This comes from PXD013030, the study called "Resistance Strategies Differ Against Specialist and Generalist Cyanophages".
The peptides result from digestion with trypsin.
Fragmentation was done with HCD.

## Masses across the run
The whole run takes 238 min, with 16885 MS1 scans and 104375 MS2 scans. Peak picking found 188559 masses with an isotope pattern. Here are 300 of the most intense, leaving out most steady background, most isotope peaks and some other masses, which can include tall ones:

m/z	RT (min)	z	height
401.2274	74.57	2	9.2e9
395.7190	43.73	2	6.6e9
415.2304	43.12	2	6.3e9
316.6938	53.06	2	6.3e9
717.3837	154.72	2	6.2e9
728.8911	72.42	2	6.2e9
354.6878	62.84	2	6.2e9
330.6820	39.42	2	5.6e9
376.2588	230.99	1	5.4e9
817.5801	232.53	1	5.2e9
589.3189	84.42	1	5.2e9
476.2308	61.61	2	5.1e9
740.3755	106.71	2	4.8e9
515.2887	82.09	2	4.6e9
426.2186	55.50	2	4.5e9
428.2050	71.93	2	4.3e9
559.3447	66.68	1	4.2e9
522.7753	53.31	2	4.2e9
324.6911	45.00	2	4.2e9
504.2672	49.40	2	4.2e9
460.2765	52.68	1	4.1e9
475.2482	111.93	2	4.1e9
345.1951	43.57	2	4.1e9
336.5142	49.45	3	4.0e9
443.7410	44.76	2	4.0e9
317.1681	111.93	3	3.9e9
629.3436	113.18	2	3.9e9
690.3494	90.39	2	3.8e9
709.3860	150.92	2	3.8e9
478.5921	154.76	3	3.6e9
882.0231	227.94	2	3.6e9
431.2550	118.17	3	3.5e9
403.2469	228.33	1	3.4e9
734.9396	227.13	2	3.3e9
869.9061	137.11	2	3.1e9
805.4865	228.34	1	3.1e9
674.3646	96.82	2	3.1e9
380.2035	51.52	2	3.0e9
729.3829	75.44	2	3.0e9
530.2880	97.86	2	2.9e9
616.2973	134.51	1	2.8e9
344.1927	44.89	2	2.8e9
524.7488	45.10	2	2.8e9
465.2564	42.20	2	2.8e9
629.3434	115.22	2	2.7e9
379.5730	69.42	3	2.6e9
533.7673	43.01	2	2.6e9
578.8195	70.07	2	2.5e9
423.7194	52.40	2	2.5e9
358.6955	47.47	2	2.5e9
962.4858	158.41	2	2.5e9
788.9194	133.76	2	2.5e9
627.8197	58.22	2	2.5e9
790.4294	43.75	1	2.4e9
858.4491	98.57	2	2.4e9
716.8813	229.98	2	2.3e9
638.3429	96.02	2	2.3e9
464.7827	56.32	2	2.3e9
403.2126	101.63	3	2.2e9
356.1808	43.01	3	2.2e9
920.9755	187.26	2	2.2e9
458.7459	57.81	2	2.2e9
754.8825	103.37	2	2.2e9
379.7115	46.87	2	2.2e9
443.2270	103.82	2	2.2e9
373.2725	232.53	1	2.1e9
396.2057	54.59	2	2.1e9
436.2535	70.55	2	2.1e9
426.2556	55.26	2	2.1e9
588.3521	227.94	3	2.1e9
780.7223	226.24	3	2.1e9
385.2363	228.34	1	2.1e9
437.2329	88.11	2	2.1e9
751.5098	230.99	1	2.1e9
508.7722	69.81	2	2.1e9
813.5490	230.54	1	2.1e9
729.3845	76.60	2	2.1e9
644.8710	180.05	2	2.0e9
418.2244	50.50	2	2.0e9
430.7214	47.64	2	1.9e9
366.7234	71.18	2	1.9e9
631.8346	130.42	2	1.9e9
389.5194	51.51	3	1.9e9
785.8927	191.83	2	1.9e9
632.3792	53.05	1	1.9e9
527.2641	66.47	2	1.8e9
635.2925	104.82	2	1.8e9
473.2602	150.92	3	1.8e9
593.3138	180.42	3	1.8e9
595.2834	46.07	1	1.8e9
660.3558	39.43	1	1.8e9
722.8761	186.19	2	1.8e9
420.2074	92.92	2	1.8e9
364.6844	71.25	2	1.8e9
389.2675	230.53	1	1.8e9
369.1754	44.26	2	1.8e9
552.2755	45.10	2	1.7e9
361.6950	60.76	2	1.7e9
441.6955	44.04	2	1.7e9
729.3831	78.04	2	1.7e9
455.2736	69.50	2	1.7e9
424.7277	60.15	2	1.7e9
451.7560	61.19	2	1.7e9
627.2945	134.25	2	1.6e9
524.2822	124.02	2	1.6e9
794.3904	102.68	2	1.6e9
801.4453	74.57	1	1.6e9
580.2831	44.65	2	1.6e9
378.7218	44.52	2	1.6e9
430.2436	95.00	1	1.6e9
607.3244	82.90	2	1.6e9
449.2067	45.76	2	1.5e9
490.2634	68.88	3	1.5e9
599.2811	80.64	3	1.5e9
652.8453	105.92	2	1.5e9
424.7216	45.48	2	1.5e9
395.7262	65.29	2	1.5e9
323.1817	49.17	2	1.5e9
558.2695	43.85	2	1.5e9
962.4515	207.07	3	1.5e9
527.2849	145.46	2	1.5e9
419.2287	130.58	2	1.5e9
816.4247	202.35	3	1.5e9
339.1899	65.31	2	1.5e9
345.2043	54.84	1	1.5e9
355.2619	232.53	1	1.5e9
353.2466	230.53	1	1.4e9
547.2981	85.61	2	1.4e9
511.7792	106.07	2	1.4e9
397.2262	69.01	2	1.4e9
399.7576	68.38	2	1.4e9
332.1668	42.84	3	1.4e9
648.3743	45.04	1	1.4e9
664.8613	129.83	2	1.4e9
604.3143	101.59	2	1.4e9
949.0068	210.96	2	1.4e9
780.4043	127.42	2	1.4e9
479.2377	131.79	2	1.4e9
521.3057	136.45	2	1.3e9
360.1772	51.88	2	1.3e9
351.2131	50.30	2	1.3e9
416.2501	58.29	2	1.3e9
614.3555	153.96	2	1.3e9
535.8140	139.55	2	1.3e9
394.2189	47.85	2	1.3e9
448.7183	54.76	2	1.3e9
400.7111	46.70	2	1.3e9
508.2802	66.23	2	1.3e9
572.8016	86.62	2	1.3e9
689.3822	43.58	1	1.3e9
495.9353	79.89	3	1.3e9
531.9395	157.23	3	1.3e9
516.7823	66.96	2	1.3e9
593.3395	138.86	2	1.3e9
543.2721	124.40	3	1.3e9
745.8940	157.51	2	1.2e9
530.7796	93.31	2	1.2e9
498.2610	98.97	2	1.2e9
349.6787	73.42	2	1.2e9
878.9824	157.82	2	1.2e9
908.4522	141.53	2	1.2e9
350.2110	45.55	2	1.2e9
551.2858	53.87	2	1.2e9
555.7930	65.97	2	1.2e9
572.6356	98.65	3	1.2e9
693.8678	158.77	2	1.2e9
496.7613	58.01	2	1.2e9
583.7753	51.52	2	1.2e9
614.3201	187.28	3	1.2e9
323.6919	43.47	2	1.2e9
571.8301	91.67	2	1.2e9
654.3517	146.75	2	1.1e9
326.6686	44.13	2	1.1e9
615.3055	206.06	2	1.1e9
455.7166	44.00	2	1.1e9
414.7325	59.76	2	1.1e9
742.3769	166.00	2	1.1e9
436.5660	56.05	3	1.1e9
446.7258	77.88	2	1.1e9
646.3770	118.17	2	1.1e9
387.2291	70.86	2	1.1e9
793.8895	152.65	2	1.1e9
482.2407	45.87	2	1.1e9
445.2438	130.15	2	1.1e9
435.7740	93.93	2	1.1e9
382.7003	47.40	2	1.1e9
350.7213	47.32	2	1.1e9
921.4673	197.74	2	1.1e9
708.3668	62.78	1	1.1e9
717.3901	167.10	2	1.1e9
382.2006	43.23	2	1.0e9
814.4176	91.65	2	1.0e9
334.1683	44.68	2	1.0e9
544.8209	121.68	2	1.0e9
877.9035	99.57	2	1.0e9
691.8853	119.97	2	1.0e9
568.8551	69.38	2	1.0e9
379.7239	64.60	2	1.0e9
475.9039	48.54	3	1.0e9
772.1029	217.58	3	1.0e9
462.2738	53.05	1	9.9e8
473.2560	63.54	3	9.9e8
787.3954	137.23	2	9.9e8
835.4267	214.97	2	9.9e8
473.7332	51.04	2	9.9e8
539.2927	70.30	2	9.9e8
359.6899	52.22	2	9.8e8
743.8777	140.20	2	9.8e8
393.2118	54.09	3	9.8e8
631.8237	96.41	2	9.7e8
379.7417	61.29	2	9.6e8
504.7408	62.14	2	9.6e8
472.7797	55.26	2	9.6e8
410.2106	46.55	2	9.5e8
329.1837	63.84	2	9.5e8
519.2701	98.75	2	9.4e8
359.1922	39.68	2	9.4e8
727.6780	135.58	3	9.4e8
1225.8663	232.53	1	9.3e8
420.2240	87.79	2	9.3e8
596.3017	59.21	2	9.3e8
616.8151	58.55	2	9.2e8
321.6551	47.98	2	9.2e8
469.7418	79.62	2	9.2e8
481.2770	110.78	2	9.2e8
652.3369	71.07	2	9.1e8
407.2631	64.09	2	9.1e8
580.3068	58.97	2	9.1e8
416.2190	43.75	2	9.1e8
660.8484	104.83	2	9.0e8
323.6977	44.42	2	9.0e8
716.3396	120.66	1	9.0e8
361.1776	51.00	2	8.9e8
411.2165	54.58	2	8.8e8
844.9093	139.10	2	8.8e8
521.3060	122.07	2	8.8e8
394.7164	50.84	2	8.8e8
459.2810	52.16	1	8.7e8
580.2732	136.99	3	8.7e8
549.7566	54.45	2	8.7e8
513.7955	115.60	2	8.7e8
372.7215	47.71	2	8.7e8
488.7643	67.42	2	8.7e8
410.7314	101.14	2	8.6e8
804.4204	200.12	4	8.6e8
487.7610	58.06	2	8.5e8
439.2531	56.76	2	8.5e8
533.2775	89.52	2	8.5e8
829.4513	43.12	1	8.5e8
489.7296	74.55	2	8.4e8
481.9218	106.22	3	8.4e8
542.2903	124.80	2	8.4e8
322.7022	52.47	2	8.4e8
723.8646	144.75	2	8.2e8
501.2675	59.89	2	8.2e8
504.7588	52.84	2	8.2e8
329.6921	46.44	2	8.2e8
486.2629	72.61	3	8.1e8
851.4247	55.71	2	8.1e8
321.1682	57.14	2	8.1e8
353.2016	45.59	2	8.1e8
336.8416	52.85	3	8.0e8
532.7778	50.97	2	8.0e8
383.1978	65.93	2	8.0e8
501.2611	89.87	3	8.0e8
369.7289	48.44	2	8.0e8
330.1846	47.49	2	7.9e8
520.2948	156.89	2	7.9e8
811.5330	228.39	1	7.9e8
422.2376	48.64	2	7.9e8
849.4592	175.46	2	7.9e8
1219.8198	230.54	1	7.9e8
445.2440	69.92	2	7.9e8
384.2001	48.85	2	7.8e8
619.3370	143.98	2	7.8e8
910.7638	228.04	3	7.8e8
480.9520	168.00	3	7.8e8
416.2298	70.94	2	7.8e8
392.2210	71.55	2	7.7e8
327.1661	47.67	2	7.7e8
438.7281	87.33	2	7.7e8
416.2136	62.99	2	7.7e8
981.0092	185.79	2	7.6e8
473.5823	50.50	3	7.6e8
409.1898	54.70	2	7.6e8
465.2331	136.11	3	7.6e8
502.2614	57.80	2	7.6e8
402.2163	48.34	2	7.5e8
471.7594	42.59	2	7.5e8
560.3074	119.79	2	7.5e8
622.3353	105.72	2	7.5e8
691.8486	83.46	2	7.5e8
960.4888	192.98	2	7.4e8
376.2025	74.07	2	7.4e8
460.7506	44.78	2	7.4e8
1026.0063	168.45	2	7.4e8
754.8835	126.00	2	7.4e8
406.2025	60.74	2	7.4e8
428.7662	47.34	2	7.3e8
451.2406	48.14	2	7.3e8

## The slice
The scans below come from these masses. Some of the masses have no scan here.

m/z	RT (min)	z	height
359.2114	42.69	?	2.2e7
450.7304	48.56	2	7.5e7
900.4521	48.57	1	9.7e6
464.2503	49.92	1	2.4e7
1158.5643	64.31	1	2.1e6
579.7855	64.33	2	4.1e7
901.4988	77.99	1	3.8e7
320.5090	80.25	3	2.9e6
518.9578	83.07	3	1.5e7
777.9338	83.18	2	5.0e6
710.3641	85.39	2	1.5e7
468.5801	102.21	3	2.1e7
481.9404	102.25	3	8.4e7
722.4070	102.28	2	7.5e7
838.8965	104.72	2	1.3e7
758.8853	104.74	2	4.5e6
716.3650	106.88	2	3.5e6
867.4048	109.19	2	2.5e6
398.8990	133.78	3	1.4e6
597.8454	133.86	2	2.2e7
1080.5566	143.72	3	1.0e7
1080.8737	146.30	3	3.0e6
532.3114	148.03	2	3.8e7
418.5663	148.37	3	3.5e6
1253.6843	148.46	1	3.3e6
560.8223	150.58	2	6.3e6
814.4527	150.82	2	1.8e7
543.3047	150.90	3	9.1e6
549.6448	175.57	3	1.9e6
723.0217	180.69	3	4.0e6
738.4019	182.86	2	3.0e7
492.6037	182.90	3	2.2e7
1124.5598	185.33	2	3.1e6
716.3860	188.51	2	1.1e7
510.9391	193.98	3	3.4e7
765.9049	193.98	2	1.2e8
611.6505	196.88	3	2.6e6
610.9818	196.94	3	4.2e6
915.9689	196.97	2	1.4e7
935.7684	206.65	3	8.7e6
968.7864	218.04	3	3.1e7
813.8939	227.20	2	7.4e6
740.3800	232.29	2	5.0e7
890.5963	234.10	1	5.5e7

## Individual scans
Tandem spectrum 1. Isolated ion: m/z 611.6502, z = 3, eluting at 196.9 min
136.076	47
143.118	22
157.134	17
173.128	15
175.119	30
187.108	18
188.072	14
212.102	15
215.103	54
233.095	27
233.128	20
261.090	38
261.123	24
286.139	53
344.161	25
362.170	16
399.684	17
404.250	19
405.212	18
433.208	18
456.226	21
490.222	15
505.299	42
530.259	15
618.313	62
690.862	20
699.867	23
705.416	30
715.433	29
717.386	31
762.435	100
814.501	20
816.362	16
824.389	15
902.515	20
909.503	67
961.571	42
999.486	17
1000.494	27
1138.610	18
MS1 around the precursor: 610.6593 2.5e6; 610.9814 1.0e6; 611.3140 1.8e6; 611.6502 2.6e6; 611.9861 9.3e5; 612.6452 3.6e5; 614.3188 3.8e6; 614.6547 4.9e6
Assigned peaks: 404.250 y4; 505.299 y5 +T; 705.416 y7 +SI; 762.435 y8 +G; 909.503 y9 +F; 1138.610 y11 +TQ; 699.867 y13++ +PY; 215.103 b2 +VD; 286.139 b3 +A; 433.208 b4 +F; 530.259 b5 +P; 690.862 y13-H2O++; 187.108 a2; 405.212 a4; 233.128 int. PY-CO; 261.123 int. PY; 344.161 int. PYT-H2O; 362.170 int. PYT; 136.076 Imm-Y
Peptide: VDAFPYTQFGSITGSLK isolated at M+2
Conf.: 99%

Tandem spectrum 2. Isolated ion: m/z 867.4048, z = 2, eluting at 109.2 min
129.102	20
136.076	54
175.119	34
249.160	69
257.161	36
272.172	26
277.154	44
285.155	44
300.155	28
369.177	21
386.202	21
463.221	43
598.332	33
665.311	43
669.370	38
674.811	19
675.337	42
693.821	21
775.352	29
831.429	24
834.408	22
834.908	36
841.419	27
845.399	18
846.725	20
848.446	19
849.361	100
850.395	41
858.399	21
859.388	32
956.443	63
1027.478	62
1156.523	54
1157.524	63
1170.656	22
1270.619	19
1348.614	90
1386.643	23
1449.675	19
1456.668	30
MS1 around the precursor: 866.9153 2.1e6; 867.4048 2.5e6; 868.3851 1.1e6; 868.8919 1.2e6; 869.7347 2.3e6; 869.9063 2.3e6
Assigned peaks: 175.119 y1 +R; 1348.614 y12; 674.811 y12++; 285.155 b2 +[Carbamidomethyl]-NL; 386.202 b3 +T; 369.177 b3-NH3; 257.161 a2; 858.399 p-H2O++
Peptide: [Carbamidomethyl]-NLTPEQEAAFQSEGR
Conf.: 35%

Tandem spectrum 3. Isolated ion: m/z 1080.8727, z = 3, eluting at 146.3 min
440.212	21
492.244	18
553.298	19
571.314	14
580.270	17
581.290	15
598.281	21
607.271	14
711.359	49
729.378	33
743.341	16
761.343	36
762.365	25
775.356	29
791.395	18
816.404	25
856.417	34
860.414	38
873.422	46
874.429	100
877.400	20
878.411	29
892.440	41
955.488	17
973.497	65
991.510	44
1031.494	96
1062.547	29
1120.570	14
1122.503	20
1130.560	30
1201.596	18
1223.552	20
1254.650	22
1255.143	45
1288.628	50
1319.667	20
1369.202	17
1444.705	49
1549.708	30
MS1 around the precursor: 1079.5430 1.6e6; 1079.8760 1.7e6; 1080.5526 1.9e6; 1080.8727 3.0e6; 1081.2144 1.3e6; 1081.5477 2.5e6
Assigned peaks: 816.404 y7; 873.422 y8 +G; 1031.494 y10 +GT; 1130.560 y11 +V; 1201.596 y12 +A; 1288.628 y13 +S
Peptide: LKPTATVALSEEN[Deamidated]GPDQTVSAVGTGPVDAVC[Carbamidomethyl]R
Conf.: 45%

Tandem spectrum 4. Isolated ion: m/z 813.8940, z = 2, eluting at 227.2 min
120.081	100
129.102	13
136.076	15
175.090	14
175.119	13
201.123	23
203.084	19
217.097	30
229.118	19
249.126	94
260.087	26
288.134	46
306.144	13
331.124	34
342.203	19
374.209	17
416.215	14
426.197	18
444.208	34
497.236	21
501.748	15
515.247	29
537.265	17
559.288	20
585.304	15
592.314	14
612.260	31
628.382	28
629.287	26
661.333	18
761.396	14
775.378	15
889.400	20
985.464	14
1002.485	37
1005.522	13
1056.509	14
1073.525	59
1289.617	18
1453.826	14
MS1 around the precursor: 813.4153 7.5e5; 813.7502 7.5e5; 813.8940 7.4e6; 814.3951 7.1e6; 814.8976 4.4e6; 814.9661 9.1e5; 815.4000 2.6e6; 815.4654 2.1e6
Assigned peaks: 249.126 y2 +MV; 260.087 b3 +SGD; 331.124 b4 +A; 444.208 b5 +L; 515.247 b6 +A; 629.287 b7 +N; 889.400 b9 +PY; 1002.485 b10 +L; 1073.525 b11 +A; 426.197 b5-H2O; 497.236 b6-H2O; 612.260 b7-NH3; 985.464 b10-NH3; 1289.617 b13-H2O; 416.215 a5; 175.090 int. AM-CO; 203.084 int. AM; 288.134 int. AFS-H2O; 306.144 int. AFS; 374.209 int. PYL; 592.314 int. PYLAF; 120.081 Imm-F; 136.076 Imm-Y
Peptide: SGDALANPYLAFSAMV
Conf.: 99%

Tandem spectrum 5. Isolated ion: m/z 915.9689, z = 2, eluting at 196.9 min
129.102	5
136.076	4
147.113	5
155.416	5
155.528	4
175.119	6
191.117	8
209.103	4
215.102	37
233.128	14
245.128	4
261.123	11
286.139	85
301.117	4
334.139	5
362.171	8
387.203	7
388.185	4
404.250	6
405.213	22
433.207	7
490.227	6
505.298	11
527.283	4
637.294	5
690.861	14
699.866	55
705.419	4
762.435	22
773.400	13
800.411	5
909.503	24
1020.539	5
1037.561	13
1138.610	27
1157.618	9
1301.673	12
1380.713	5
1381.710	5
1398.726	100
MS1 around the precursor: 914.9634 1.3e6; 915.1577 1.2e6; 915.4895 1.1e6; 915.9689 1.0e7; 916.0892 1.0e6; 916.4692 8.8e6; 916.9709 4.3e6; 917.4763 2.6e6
Assigned peaks: 147.113 y1 +K; 404.250 y4 +GSL; 505.298 y5 +T; 705.419 y7 +SI; 762.435 y8 +G; 909.503 y9 +F; 1037.561 y10 +Q; 1138.610 y11 +T; 1301.673 y12 +Y; 1398.726 y13 +P; 699.866 y13++; 773.400 y14++ +F; 215.102 b2 +VD; 286.139 b3 +A; 433.207 b4 +F; 129.102 y1-H2O; 1020.539 y10-NH3; 1380.713 y13-H2O; 1381.710 y13-NH3; 690.861 y13-H2O++; 800.411 y15-NH3++; 405.213 a4; 233.128 int. PY-CO; 245.128 int. FP; 261.123 int. PY; 334.139 int. DAF; 362.171 int. PYT; 490.227 int. PYTQ; 637.294 int. PYTQF; 136.076 Imm-Y
Peptide: VDAFPYTQFGSITGSLK
Conf.: 99%

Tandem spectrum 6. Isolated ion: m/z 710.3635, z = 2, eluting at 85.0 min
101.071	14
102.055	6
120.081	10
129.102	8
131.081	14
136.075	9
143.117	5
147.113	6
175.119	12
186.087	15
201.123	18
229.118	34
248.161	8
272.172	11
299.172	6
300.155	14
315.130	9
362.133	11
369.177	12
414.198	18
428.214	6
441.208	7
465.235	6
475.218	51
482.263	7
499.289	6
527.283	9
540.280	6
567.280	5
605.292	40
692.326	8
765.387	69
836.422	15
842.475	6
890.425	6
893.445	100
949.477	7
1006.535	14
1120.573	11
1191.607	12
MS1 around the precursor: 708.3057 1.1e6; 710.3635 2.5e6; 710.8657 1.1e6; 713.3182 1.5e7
Assigned peaks: no assignments
Peptide: unidentified

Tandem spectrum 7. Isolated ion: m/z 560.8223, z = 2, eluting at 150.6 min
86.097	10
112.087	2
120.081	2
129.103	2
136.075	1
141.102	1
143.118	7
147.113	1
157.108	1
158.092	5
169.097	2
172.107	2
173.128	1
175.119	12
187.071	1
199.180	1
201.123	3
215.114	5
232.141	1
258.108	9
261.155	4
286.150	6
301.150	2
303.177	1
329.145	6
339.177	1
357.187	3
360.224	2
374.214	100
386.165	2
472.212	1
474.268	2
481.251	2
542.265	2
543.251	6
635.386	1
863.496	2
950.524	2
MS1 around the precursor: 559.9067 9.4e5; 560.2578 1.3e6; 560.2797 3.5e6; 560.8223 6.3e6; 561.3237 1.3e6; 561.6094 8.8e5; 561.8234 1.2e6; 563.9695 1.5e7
Assigned peaks: 175.119 y1 +R; 635.386 y5; 863.496 y7 +EV; 950.524 y8 +S; 157.108 y1-H2O; 158.092 y1-NH3; 143.118 a1; 86.097 Imm-L/I; 112.087 Imm-R-NH3; 120.081 Imm-F
Peptide: [Carbamidomethyl]-LSEVVLTFR
Conf.: 75%

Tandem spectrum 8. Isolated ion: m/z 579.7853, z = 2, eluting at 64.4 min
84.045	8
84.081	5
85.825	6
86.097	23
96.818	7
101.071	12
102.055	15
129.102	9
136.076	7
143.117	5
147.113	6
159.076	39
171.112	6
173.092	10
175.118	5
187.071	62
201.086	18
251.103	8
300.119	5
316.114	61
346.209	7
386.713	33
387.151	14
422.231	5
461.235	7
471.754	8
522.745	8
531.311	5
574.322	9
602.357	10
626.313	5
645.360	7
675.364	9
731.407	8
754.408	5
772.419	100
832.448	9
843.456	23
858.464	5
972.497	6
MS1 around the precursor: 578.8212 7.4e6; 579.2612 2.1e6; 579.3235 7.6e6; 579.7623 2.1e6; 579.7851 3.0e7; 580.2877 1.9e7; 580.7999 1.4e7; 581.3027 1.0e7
Assigned peaks: 147.113 y1 +K; 346.209 y3 +QA; 461.235 y4 +D; 574.322 y5 +L; 675.364 y6 +T; 772.419 y7 +P; 386.713 y7++; 843.456 y8 +A; 422.231 y8++; 972.497 y9 +E; 187.071 b2 +DA; 316.114 b3 +E; 387.151 b4 +A; 129.102 y1-H2O; 754.408 y7-H2O; 159.076 a2; 173.092 int. AE-CO; 201.086 int. AE; 626.313 int. PTLDQA; 84.045 Imm-E-H2O; 84.081 Imm-K-NH3; 86.097 Imm-L/I; 101.071 Imm-Q; 102.055 Imm-E
Peptide: DAEAPTLDQAK
Conf.: 99%

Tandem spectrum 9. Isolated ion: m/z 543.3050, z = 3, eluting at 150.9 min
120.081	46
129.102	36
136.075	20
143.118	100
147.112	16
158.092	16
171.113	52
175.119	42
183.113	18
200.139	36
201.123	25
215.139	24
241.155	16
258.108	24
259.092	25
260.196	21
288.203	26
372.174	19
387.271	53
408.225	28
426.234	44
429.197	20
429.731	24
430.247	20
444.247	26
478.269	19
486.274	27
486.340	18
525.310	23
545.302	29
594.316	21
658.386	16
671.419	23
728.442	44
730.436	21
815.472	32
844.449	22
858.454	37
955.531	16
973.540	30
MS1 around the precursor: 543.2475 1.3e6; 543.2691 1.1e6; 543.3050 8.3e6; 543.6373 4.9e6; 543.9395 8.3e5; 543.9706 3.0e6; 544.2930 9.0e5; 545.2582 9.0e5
Assigned peaks: 175.119 y1 +R; 288.203 y2 +L; 387.271 y3 +V; 486.340 y4 +V; 671.419 y6 +QG; 728.442 y7 +G; 815.472 y8 +S; 973.540 y10 +GT; 171.113 b2 +AV; 429.197 b4 +EE; 158.092 y1-NH3; 955.531 y10-H2O; 478.269 y10-H2O++; 143.118 a2; 259.092 int. EE; 372.174 int. EEL
Peptide: AVEELLGTSGQGVVLR
Conf.: 99%

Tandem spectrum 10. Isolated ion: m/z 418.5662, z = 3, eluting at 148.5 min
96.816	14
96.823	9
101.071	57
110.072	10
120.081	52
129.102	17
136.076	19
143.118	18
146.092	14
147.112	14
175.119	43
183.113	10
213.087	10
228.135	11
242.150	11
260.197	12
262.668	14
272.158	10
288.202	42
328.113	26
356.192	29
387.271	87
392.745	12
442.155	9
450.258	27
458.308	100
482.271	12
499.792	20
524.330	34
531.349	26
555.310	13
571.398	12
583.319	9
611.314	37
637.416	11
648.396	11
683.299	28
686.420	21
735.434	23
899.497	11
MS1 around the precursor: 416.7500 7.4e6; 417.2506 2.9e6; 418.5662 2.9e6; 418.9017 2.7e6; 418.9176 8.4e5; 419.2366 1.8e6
Assigned peaks: 175.119 y1 +R; 288.202 y2 +I; 387.271 y3 +V; 458.308 y4 +A; 686.420 y6 +DL; 242.150 b3 +AGI; 356.192 b4 +N; 683.299 b7 +PDD; 583.319 y11-NH3++; 101.071 a2; 213.087 int. PD; 228.135 int. IN; 328.113 int. PDD; 442.155 int. NPDD
Peptide: AGINPDDLAVIR
Conf.: 99%

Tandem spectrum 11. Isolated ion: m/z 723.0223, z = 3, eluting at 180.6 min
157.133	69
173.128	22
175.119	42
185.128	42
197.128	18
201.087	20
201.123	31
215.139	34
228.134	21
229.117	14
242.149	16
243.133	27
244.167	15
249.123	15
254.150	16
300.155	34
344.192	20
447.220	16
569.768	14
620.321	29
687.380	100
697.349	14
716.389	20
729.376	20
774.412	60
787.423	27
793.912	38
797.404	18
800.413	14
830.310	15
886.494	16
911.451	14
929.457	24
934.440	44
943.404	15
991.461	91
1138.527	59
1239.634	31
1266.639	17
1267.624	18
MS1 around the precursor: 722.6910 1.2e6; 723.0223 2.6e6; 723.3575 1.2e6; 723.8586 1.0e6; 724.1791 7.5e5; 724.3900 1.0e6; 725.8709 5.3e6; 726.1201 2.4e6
Assigned peaks: 175.119 y1 +R; 687.380 y6; 344.192 y6++; 774.412 y7 +S; 934.440 y8 +C[Carbamidomethyl]; 991.461 y9 +G; 1138.527 y10 +F; 569.768 y10++; 729.376 b8; 800.413 b9 +A; 929.457 b10 +E; 157.133 int. AL-CO; 173.128 int. TV-CO; 185.128 int. AL; 201.087 int. AE; 201.123 int. TV; 229.117 int. EV; 300.155 int. AEV; 447.220 int. AEVF
Peptide: AGESTVALAEVFGC[Carbamidomethyl]SPNTVTR isolated at M+1
Conf.: 99%

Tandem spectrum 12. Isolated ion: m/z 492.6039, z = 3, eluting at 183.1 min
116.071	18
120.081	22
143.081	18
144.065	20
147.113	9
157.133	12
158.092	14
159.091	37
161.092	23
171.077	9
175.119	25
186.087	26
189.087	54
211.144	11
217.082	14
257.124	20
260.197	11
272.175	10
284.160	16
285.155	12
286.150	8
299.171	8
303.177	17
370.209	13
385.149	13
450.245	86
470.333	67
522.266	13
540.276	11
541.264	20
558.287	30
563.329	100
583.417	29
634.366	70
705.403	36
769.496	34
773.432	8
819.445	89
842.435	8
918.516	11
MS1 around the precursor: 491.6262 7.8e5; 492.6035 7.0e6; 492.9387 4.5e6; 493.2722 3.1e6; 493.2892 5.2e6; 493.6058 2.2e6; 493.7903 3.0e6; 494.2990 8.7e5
Assigned peaks: 175.119 y1 +R; 303.177 y2 +Q; 450.245 y3 +F; 563.329 y4 +L; 634.366 y5 +A; 705.403 y6 +A; 819.445 y7 +N; 918.516 y8 +V; 189.087 b2 +ST; 558.287 b6; 842.435 b9 +VNA; 158.092 y1-NH3; 286.150 y2-NH3; 171.077 b2-H2O; 284.160 b3-H2O; 540.276 b6-H2O; 541.264 b6-NH3; 161.092 a2; 143.081 int. AA; 186.087 int. AN; 257.124 int. ANA; 285.155 int. NAV; 299.171 int. LAN; 370.209 int. LANA; 120.081 Imm-F
Peptide: STLANAVNAALFQR
Conf.: 99%

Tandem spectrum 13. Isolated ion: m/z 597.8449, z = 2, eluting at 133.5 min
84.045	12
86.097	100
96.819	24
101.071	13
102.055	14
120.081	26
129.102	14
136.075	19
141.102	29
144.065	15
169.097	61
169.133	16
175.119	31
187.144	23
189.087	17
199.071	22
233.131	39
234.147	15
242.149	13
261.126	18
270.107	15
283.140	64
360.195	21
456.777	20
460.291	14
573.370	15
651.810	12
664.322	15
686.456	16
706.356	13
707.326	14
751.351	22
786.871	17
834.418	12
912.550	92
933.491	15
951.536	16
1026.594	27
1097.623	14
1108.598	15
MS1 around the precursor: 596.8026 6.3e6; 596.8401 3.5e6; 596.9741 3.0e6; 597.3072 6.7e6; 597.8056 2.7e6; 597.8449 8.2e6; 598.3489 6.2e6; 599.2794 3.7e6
Assigned peaks: 175.119 y1 +R; 460.291 y4 +LTA; 573.370 y5 +I; 686.456 y6 +L; 912.550 y8 +PE; 456.777 y8++; 1026.594 y9 +N; 1097.623 y10 +A; 169.097 b2 +PA; 283.140 b3 +N; 141.102 a2; 84.045 Imm-E-H2O; 86.097 Imm-L/I; 102.055 Imm-E
Peptide: PANPELILTAR
Conf.: 99%

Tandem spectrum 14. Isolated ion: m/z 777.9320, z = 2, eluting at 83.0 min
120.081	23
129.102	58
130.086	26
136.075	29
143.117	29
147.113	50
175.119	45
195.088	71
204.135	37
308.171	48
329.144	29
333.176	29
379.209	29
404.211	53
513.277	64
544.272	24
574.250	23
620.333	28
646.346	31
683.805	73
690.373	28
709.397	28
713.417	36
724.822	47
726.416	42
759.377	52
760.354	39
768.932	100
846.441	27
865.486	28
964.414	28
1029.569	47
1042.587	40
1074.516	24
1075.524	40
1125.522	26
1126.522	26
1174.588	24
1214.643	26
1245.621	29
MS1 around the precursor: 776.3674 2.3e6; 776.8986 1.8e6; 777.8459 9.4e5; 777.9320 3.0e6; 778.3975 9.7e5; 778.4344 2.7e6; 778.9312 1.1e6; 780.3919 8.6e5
Assigned peaks: 147.113 y1 +K; 690.373 y7; 1042.587 y11; 713.417 y15++; 513.277 b5; 709.397 b7 +PV; 865.486 b9 +GV; 129.102 y1-H2O; 130.086 y1-NH3; 646.346 b14-H2O++; 768.932 p-H2O++
Peptide: ERGGIPVGVGQGTTVK
Conf.: 90%

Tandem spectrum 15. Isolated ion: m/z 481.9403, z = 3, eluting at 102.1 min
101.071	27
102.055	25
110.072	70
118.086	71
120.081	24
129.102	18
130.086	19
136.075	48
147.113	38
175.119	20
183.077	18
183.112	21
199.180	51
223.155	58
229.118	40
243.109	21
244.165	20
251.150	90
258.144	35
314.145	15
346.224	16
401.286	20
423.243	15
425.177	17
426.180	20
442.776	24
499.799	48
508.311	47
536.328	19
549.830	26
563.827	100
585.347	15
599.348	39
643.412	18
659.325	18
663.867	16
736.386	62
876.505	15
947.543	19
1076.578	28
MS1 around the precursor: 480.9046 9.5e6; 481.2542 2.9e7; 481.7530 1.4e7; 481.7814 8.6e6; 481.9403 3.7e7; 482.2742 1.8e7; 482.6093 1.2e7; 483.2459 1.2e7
Assigned peaks: 118.086 y1 +V; 251.150 b2 +HL; 442.776 b8++; 499.799 b9++ +N; 563.827 b10++ +Q; 599.348 b11++ +A; 663.867 b12++ +E; 229.118 y2-H2O; 346.224 b3-H2O; 223.155 a2; 243.109 int. NQ; 314.145 int. NQA; 101.071 Imm-Q; 102.055 Imm-E; 110.072 Imm-H
Peptide: HLLGRPPINQAEV
Conf.: 99%

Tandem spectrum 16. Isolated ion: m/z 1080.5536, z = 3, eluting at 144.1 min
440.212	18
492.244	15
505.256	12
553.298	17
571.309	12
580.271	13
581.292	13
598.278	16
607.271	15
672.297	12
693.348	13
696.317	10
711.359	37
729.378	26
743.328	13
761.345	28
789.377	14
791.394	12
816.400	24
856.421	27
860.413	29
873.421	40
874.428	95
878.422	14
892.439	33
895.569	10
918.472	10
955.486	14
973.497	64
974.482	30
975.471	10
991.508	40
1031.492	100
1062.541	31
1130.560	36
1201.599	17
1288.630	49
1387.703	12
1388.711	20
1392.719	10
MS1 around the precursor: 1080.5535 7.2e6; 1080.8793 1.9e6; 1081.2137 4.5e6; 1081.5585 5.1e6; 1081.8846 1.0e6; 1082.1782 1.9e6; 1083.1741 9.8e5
Assigned peaks: 505.256 y4; 816.400 y7 +PVD; 873.421 y8 +G; 974.482 y9 +T; 1031.492 y10 +G; 1130.560 y11 +V; 1201.599 y12 +A; 1288.630 y13 +S; 1387.703 y14 +V; 895.569 b9; 1388.711 y14 iso1
Peptide: LKPTATVALSEENGPDQTVSAVGTGPVDAVC[Carbamidomethyl]R
Conf.: 90%

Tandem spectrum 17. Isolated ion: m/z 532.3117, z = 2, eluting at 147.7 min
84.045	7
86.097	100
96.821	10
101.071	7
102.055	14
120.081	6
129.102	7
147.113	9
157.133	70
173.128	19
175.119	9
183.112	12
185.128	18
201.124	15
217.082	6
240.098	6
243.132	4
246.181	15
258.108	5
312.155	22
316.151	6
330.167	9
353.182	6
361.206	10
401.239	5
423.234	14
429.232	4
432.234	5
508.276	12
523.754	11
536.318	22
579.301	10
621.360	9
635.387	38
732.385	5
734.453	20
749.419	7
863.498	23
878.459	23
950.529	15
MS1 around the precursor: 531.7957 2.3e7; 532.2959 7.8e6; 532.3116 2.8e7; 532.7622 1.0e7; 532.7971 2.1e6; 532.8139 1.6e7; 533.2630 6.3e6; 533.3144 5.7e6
Assigned peaks: 175.119 y1 +R; 423.234 y3 +TF; 536.318 y4 +L; 635.387 y5 +V; 734.453 y6 +V; 863.498 y7 +E; 950.529 y8 +S; 201.124 b2 +LS; 330.167 b3 +E; 429.232 b4 +V; 183.112 b2-H2O; 312.155 b3-H2O; 173.128 a2; 401.239 a4; 217.082 int. SE; 316.151 int. SEV; 84.045 Imm-E-H2O; 86.097 Imm-L/I; 102.055 Imm-E; 120.081 Imm-F
Peptide: LSEVVLTFR
Conf.: 99%

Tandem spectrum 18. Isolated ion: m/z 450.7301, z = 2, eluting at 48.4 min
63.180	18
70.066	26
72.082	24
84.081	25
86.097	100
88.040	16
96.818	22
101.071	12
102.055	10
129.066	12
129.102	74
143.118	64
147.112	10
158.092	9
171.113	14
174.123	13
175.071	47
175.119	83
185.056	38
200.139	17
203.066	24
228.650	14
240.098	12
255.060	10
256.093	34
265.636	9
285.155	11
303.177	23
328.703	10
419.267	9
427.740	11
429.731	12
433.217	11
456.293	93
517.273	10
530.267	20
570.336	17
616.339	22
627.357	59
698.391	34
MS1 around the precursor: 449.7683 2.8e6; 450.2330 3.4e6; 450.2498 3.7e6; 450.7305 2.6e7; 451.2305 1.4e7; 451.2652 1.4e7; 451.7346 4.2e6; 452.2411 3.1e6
Assigned peaks: 175.119 y1 +R; 456.293 y4 +PAL; 228.650 y4++; 570.336 y5 +N; 627.357 y6 +G; 698.391 y7 +A; 203.066 b2 +DS; 158.092 y1-NH3; 185.056 b2-H2O; 256.093 b3-H2O; 88.040 a1; 175.071 a2; 101.071 int. AG-CO; 129.066 int. AG; 70.066 Imm-P; 86.097 Imm-L/I
Peptide: DSAGNPALR
Conf.: 99%

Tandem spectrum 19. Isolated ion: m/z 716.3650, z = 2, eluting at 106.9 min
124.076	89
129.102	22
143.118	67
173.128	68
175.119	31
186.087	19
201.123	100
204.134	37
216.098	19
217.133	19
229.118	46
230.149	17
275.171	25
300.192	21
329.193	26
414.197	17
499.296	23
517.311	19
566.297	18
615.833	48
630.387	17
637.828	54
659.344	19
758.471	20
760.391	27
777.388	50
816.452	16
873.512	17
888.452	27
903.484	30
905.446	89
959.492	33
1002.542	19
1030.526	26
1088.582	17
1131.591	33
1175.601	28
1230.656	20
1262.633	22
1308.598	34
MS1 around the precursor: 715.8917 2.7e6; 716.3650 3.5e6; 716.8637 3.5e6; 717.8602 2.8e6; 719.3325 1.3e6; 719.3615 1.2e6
Assigned peaks: 175.119 y1 +R; 777.388 y6; 905.446 y8 +GA; 229.118 b2 +VE; 414.197 b4 +AN; 566.297 b6-H2O; 201.123 a2
Peptide: VEANIGAPQVS[Formyl]YR
Conf.: 35%

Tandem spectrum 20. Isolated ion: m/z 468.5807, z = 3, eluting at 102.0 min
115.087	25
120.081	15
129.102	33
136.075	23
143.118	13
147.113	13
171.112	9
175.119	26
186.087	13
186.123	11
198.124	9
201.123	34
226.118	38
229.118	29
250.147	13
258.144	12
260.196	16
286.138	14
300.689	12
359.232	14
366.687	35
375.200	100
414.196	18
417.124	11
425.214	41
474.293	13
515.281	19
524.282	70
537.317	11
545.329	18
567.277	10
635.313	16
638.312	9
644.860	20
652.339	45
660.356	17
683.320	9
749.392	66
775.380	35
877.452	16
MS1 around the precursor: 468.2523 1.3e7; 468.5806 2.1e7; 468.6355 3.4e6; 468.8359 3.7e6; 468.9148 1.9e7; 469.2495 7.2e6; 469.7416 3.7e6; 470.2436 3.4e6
Assigned peaks: 175.119 y1 +R; 425.214 y3 +SY; 524.282 y4 +V; 652.339 y5 +Q; 749.392 y6 +P; 375.200 y6++; 877.452 y8 +GA; 229.118 b2 +VE; 414.196 b4 +AN; 635.313 y5-NH3; 366.687 y6-NH3++; 567.277 b6-NH3; 638.312 b7-NH3; 201.123 a2; 143.118 int. IG-CO; 171.112 int. IG; 186.087 int. AN; 198.124 int. PQ-CO; 226.118 int. PQ; 136.075 Imm-Y
Peptide: VEANIGAPQVSYR
Conf.: 99%
Further peaks fit a co-eluting peptide: TKVEGIDDADVLK (3+, m/z 468.25): 147.113 y1; 260.196 y2; 474.293 y4; 515.281 b5; 545.329 y5; 660.356 y6; 775.380 y7

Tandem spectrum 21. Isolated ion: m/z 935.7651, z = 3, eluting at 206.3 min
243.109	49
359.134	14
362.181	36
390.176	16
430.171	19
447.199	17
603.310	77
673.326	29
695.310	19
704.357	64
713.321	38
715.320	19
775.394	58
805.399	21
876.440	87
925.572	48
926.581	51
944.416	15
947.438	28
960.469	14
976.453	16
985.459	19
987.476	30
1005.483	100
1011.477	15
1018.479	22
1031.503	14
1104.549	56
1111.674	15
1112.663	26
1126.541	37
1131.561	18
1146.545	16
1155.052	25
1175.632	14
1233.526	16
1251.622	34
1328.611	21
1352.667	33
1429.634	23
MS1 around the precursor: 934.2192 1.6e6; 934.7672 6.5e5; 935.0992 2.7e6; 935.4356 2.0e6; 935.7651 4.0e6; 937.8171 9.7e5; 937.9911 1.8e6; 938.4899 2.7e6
Assigned peaks: no assignments
Peptide: unknown

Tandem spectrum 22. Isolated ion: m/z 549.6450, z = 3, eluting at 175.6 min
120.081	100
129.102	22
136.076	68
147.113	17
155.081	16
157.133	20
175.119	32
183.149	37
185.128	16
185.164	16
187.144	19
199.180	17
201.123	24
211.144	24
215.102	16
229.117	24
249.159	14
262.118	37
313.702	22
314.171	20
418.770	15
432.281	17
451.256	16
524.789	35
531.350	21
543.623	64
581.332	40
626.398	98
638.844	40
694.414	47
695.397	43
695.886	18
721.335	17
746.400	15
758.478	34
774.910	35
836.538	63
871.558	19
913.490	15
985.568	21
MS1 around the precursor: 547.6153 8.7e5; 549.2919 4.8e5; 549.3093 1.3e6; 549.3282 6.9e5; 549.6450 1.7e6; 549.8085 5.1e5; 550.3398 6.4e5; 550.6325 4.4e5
Assigned peaks: 147.113 y1 +K; 432.281 y4 +TLA; 531.350 y5 +V; 694.414 y6 +Y; 215.102 b2 +VD; 314.171 b3 +V; 129.102 y1-H2O; 201.123 y2-NH3; 136.076 Imm-Y
Peptide: VDVISGPGNIYVTLAK isolated at M+1
Conf.: 90%

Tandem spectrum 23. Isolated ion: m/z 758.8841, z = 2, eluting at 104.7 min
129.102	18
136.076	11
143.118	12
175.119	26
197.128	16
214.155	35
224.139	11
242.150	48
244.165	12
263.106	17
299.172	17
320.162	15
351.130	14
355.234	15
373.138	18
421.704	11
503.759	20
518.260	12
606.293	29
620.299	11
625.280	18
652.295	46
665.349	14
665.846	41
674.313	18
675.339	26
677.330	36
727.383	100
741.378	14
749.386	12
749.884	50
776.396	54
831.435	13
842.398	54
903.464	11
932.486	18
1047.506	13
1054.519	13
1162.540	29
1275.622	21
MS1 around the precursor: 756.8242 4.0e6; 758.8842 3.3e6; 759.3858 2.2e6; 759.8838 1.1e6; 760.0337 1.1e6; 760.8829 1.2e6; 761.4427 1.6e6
Assigned peaks: 244.165 y2 +PK; 606.293 y6; 677.330 y7 +A; 776.396 y8 +V; 932.486 y10 +GV; 1047.506 y11 +D; 1162.540 y12 +D; 1275.622 y13 +I; 242.150 b2 +QL; 355.234 b3 +I; 741.378 b7; 129.102 y1-H2O; 224.139 b2-H2O; 625.280 b6-NH3; 214.155 a2; 749.884 p-H2O++
Peptide: QLIDDGVVAGGM[Oxidation]TPK
Conf.: 99%

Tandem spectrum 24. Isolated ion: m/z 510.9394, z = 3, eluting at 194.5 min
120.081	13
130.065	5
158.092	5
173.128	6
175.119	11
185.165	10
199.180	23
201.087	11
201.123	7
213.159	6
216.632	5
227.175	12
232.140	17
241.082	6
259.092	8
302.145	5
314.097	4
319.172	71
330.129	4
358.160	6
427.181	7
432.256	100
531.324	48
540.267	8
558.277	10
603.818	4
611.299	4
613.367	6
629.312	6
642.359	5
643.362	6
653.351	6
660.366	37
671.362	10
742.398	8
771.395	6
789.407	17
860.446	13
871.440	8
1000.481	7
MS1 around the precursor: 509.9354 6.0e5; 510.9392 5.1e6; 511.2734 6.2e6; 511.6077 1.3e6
Assigned peaks: 175.119 y1 +R; 232.140 y2 +G; 319.172 y3 +S; 432.256 y4 +L; 216.632 y4++; 531.324 y5 +V; 660.366 y6 +E; 789.407 y7 +E; 860.446 y8 +A; 227.175 b2 +LL; 558.277 b5 +EDS; 671.362 b6 +L; 742.398 b7 +A; 871.440 b8 +E; 1000.481 b9 +E; 158.092 y1-NH3; 302.145 y3-NH3; 642.359 y6-H2O; 771.395 y7-H2O; 540.267 b5-H2O; 653.351 b6-H2O; 199.180 a2; 643.362 a6; 173.128 int. SL-CO; 185.165 int. VL-CO; 201.087 int. AE; 201.123 int. SL; 213.159 int. VL; 241.082 int. EE-H2O; 259.092 int. EE; 330.129 int. AEE; 358.160 int. LED
Peptide: LLEDSLAEEVLSGR
Conf.: 99%

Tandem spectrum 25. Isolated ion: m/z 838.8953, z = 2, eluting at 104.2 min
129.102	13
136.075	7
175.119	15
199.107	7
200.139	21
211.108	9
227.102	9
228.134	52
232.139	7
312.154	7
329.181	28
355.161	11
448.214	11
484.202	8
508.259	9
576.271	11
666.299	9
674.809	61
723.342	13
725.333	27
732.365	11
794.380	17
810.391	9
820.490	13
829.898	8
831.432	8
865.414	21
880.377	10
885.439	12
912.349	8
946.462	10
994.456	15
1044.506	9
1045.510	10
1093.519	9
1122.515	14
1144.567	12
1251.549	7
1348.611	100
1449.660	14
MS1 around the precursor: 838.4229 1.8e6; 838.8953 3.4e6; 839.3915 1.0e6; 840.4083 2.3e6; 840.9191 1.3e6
Assigned peaks: 175.119 y1 +R; 232.139 y2 +G; 448.214 y4 +SE; 576.271 y5 +Q; 723.342 y6 +F; 794.380 y7 +A; 865.414 y8 +A; 994.456 y9 +E; 1122.515 y10 +Q; 1251.549 y11 +E; 1348.611 y12 +P; 674.809 y12++; 1449.660 y13 +T; 725.333 y13++; 228.134 b2 +NL; 329.181 b3 +T; 211.108 b2-NH3; 312.154 b3-NH3; 200.139 a2; 829.898 p-H2O++; 199.107 int. TP; 227.102 int. PE; 355.161 int. PEQ; 484.202 int. PEQE
Peptide: NLTPEQEAAFQSEGR
Conf.: 99%

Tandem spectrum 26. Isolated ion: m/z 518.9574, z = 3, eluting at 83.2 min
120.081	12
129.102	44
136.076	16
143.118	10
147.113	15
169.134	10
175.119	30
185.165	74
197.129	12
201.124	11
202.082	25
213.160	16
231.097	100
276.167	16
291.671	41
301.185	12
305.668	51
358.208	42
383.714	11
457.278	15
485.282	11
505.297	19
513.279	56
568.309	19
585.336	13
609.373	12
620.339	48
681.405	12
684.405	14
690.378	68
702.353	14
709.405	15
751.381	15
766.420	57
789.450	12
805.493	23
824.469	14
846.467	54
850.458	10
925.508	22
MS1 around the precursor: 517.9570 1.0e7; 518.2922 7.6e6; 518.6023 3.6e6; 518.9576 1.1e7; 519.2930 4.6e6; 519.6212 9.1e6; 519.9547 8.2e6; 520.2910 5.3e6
The same neutral mass as scan 14, in a different charge state and at about the same time. Shared peaks include scan 14's b5, b7, y1 and y7.
Assigned peaks: 147.113 y1 +K; 505.297 y5; 690.378 y7 +GQ; 789.450 y8 +V; 846.467 y9 +G; 513.279 b5; 305.668 b6++ +P; 709.405 b7 +V; 766.420 b8 +G; 383.714 b8++; 129.102 y1-H2O; 485.282 a5; 681.405 a7
Peptide: ERGGIPVGVGQGTTVK
Conf.: 90%
Further peaks fit a co-eluting peptide: EKPQVGEVVQVGPGK (3+, m/z 517.62): 301.185 y3; 358.208 y4; 457.278 y5; 585.336 y6; 684.405 y7

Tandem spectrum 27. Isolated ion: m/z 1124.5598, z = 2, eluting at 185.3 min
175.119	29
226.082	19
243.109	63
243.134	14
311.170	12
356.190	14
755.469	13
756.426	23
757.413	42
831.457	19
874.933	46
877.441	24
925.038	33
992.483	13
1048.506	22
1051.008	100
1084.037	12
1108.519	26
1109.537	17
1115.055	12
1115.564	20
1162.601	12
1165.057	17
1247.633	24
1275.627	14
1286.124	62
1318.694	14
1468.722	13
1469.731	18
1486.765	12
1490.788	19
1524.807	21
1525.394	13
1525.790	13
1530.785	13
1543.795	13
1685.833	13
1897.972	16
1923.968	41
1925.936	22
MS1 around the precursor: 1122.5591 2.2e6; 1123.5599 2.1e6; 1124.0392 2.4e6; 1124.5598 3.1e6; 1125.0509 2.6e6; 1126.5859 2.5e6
Assigned peaks: 175.119 y1 +R; 877.441 y7; 1048.506 y9 +GN; 1275.627 y11 +NL; 1468.722 y13-NH3; 1524.807 y14-H2O; 1525.790 y14-NH3; 992.483 y19-NH3++; 1469.731 y13-NH3 iso1
Peptide: LMNGADTGPINLGNPDEFTIR isolated at M+3
Conf.: 50%
Other possibilities: GANLSGANLREVELTEANFSR, probability 20%; LMNGADTGPIN[Deamidated]LGNPDEFTIR isolated at M+2, probability 5%

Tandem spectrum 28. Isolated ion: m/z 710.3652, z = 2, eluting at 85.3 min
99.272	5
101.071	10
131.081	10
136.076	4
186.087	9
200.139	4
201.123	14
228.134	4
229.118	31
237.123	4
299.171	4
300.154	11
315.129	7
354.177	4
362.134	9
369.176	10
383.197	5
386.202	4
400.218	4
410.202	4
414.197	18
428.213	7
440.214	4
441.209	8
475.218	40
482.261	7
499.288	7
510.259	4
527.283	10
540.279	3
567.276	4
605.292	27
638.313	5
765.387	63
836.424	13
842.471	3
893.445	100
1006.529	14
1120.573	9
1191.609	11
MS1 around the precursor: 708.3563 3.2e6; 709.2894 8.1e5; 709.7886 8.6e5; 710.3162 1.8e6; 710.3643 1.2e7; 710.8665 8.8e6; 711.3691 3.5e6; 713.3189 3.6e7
Assigned peaks: no assignments
Peptide: unidentified

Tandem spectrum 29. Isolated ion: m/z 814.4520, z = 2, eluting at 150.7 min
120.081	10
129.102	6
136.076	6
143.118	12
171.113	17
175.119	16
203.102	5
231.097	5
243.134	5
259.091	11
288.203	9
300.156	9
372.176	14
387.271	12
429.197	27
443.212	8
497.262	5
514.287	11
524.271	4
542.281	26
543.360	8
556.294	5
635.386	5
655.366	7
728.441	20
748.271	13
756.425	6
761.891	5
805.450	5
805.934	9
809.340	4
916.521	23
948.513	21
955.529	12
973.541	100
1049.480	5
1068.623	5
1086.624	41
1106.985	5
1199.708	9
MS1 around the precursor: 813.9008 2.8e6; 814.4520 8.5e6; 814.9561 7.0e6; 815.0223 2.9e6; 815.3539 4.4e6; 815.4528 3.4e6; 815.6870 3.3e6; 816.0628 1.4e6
Same neutral mass as scan 9, in a different charge state and at about the same time. Recurring here: scan 9's b2, b4, y1, y2, y3, y7 and y10.
Assigned peaks: 175.119 y1 +R; 288.203 y2 +L; 387.271 y3 +V; 543.360 y5 +GV; 728.441 y7 +GQ; 916.521 y9 +TS; 973.541 y10 +G; 1086.624 y11 +L; 1199.708 y12 +L; 171.113 b2 +AV; 300.156 b3 +E; 429.197 b4 +E; 542.281 b5 +L; 655.366 b6 +L; 955.529 y10-H2O; 1068.623 y11-H2O; 524.271 b5-H2O; 143.118 a2; 514.287 a5; 805.450 p-H2O++; 805.934 p-NH3++; 231.097 int. EE-CO; 243.134 int. EL; 259.091 int. EE; 372.176 int. EEL
Peptide: AVEELLGTSGQGVVLR
Conf.: 99%

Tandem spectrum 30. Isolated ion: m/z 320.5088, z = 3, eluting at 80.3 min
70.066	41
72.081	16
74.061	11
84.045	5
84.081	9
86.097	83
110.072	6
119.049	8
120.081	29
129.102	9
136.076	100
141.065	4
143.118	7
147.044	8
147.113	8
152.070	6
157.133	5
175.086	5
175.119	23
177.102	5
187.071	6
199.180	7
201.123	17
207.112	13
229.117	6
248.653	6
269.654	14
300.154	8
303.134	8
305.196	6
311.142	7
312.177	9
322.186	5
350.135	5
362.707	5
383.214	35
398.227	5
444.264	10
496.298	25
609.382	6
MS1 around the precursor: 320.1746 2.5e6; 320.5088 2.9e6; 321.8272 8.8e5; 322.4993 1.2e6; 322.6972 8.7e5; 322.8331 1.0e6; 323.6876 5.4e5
Assigned peaks: 175.119 y1 +R; 312.177 y2 +H; 383.214 y3 +A; 496.298 y4 +L; 248.653 y4++; 609.382 y5 +L; 305.196 y5++; 362.707 y6++ +D; 398.227 y7++ +A; 350.135 b3 +YAD; 207.112 a2; 187.071 int. AD; 201.123 int. DL-CO; 229.117 int. DL; 300.154 int. ADL; 322.186 int. LAH; 86.097 Imm-L/I; 110.072 Imm-H; 136.076 Imm-Y
Peptide: YADLLAHR isolated at M+1
Conf.: 99%

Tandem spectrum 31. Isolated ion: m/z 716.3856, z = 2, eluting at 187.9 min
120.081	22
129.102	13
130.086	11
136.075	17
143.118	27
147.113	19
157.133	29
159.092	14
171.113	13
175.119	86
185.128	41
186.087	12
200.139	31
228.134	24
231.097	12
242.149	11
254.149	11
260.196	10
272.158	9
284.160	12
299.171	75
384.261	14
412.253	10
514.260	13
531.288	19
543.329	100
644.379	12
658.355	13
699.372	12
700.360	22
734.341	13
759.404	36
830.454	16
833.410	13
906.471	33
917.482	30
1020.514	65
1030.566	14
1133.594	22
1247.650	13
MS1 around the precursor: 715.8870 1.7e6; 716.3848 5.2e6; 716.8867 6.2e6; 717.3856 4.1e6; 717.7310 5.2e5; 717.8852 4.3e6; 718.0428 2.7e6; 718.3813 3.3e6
Assigned peaks: 147.113 y1 +K; 260.196 y2 +I; 543.329 y4 +PW; 658.355 y5 +D; 759.404 y6 +T; 906.471 y7 +F; 1020.514 y8 +N; 1133.594 y9 +L; 1247.650 y10 +N; 185.128 b2 +LA; 299.171 b3 +N; 412.253 b4 +L; 129.102 y1-H2O; 130.086 y1-NH3; 157.133 a2; 384.261 a4; 186.087 int. AN; 200.139 int. NL-CO; 228.134 int. NL; 120.081 Imm-F; 159.092 Imm-W
Peptide: LANLNFTDPWIK
Conf.: 99%

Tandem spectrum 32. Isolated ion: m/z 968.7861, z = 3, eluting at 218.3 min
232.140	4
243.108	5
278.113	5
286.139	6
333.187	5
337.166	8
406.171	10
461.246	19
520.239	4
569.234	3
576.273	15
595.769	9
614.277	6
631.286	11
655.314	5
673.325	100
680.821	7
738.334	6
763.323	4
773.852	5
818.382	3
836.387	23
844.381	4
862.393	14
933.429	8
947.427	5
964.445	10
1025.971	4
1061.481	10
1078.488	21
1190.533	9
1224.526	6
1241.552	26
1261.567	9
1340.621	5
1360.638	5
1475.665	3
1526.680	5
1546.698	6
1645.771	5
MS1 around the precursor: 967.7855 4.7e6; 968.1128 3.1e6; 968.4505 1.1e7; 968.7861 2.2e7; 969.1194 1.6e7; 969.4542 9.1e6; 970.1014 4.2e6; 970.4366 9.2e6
Assigned peaks: no assignments
Peptide: unknown

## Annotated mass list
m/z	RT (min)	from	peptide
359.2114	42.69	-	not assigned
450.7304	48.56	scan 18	DSAGNPALR
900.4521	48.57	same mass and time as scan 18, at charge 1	DSAGNPALR
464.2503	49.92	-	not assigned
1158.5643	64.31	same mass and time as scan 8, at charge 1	DAEAPTLDQAK
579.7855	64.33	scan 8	DAEAPTLDQAK
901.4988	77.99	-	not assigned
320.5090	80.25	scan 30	YADLLAHR isolated at M+1
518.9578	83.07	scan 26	ERGGIPVGVGQGTTVK
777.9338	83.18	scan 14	ERGGIPVGVGQGTTVK
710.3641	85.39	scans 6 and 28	not assigned
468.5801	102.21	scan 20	VEANIGAPQVSYR
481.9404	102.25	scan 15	HLLGRPPINQAEV
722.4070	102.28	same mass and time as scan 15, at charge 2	HLLGRPPINQAEV
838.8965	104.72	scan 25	NLTPEQEAAFQSEGR
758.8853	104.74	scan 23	QLIDDGVVAGGM[Oxidation]TPK
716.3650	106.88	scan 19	VEANIGAPQVS[Formyl]YR (only a guess)
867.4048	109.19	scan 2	[Carbamidomethyl]-NLTPEQEAAFQSEGR (only a guess)
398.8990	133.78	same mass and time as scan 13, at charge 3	PANPELILTAR
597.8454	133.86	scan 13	PANPELILTAR
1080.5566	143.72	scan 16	LKPTATVALSEENGPDQTVSAVGTGPVDAVC[Carbamidomethyl]R
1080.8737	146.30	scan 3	LKPTATVALSEEN[Deamidated]GPDQTVSAVGTGPVDAVC[Carbamidomethyl]R (only a guess)
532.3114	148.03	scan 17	LSEVVLTFR
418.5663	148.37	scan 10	AGINPDDLAVIR
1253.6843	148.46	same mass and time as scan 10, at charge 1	AGINPDDLAVIR
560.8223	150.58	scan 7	[Carbamidomethyl]-LSEVVLTFR (uncertain)
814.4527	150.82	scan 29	AVEELLGTSGQGVVLR
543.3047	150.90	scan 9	AVEELLGTSGQGVVLR
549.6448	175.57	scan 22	VDVISGPGNIYVTLAK isolated at M+1
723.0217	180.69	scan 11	AGESTVALAEVFGC[Carbamidomethyl]SPNTVTR isolated at M+1
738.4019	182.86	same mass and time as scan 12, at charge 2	STLANAVNAALFQR
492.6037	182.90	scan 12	STLANAVNAALFQR
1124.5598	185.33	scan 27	LMNGADTGPINLGNPDEFTIR isolated at M+3 (uncertain)
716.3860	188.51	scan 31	LANLNFTDPWIK
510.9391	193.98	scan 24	LLEDSLAEEVLSGR
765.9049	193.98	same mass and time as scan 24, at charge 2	LLEDSLAEEVLSGR
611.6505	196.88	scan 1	VDAFPYTQFGSITGSLK isolated at M+2
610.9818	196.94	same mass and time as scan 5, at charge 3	VDAFPYTQFGSITGSLK
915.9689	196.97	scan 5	VDAFPYTQFGSITGSLK
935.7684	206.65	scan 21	not assigned
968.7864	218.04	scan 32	not assigned
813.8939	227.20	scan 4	SGDALANPYLAFSAMV
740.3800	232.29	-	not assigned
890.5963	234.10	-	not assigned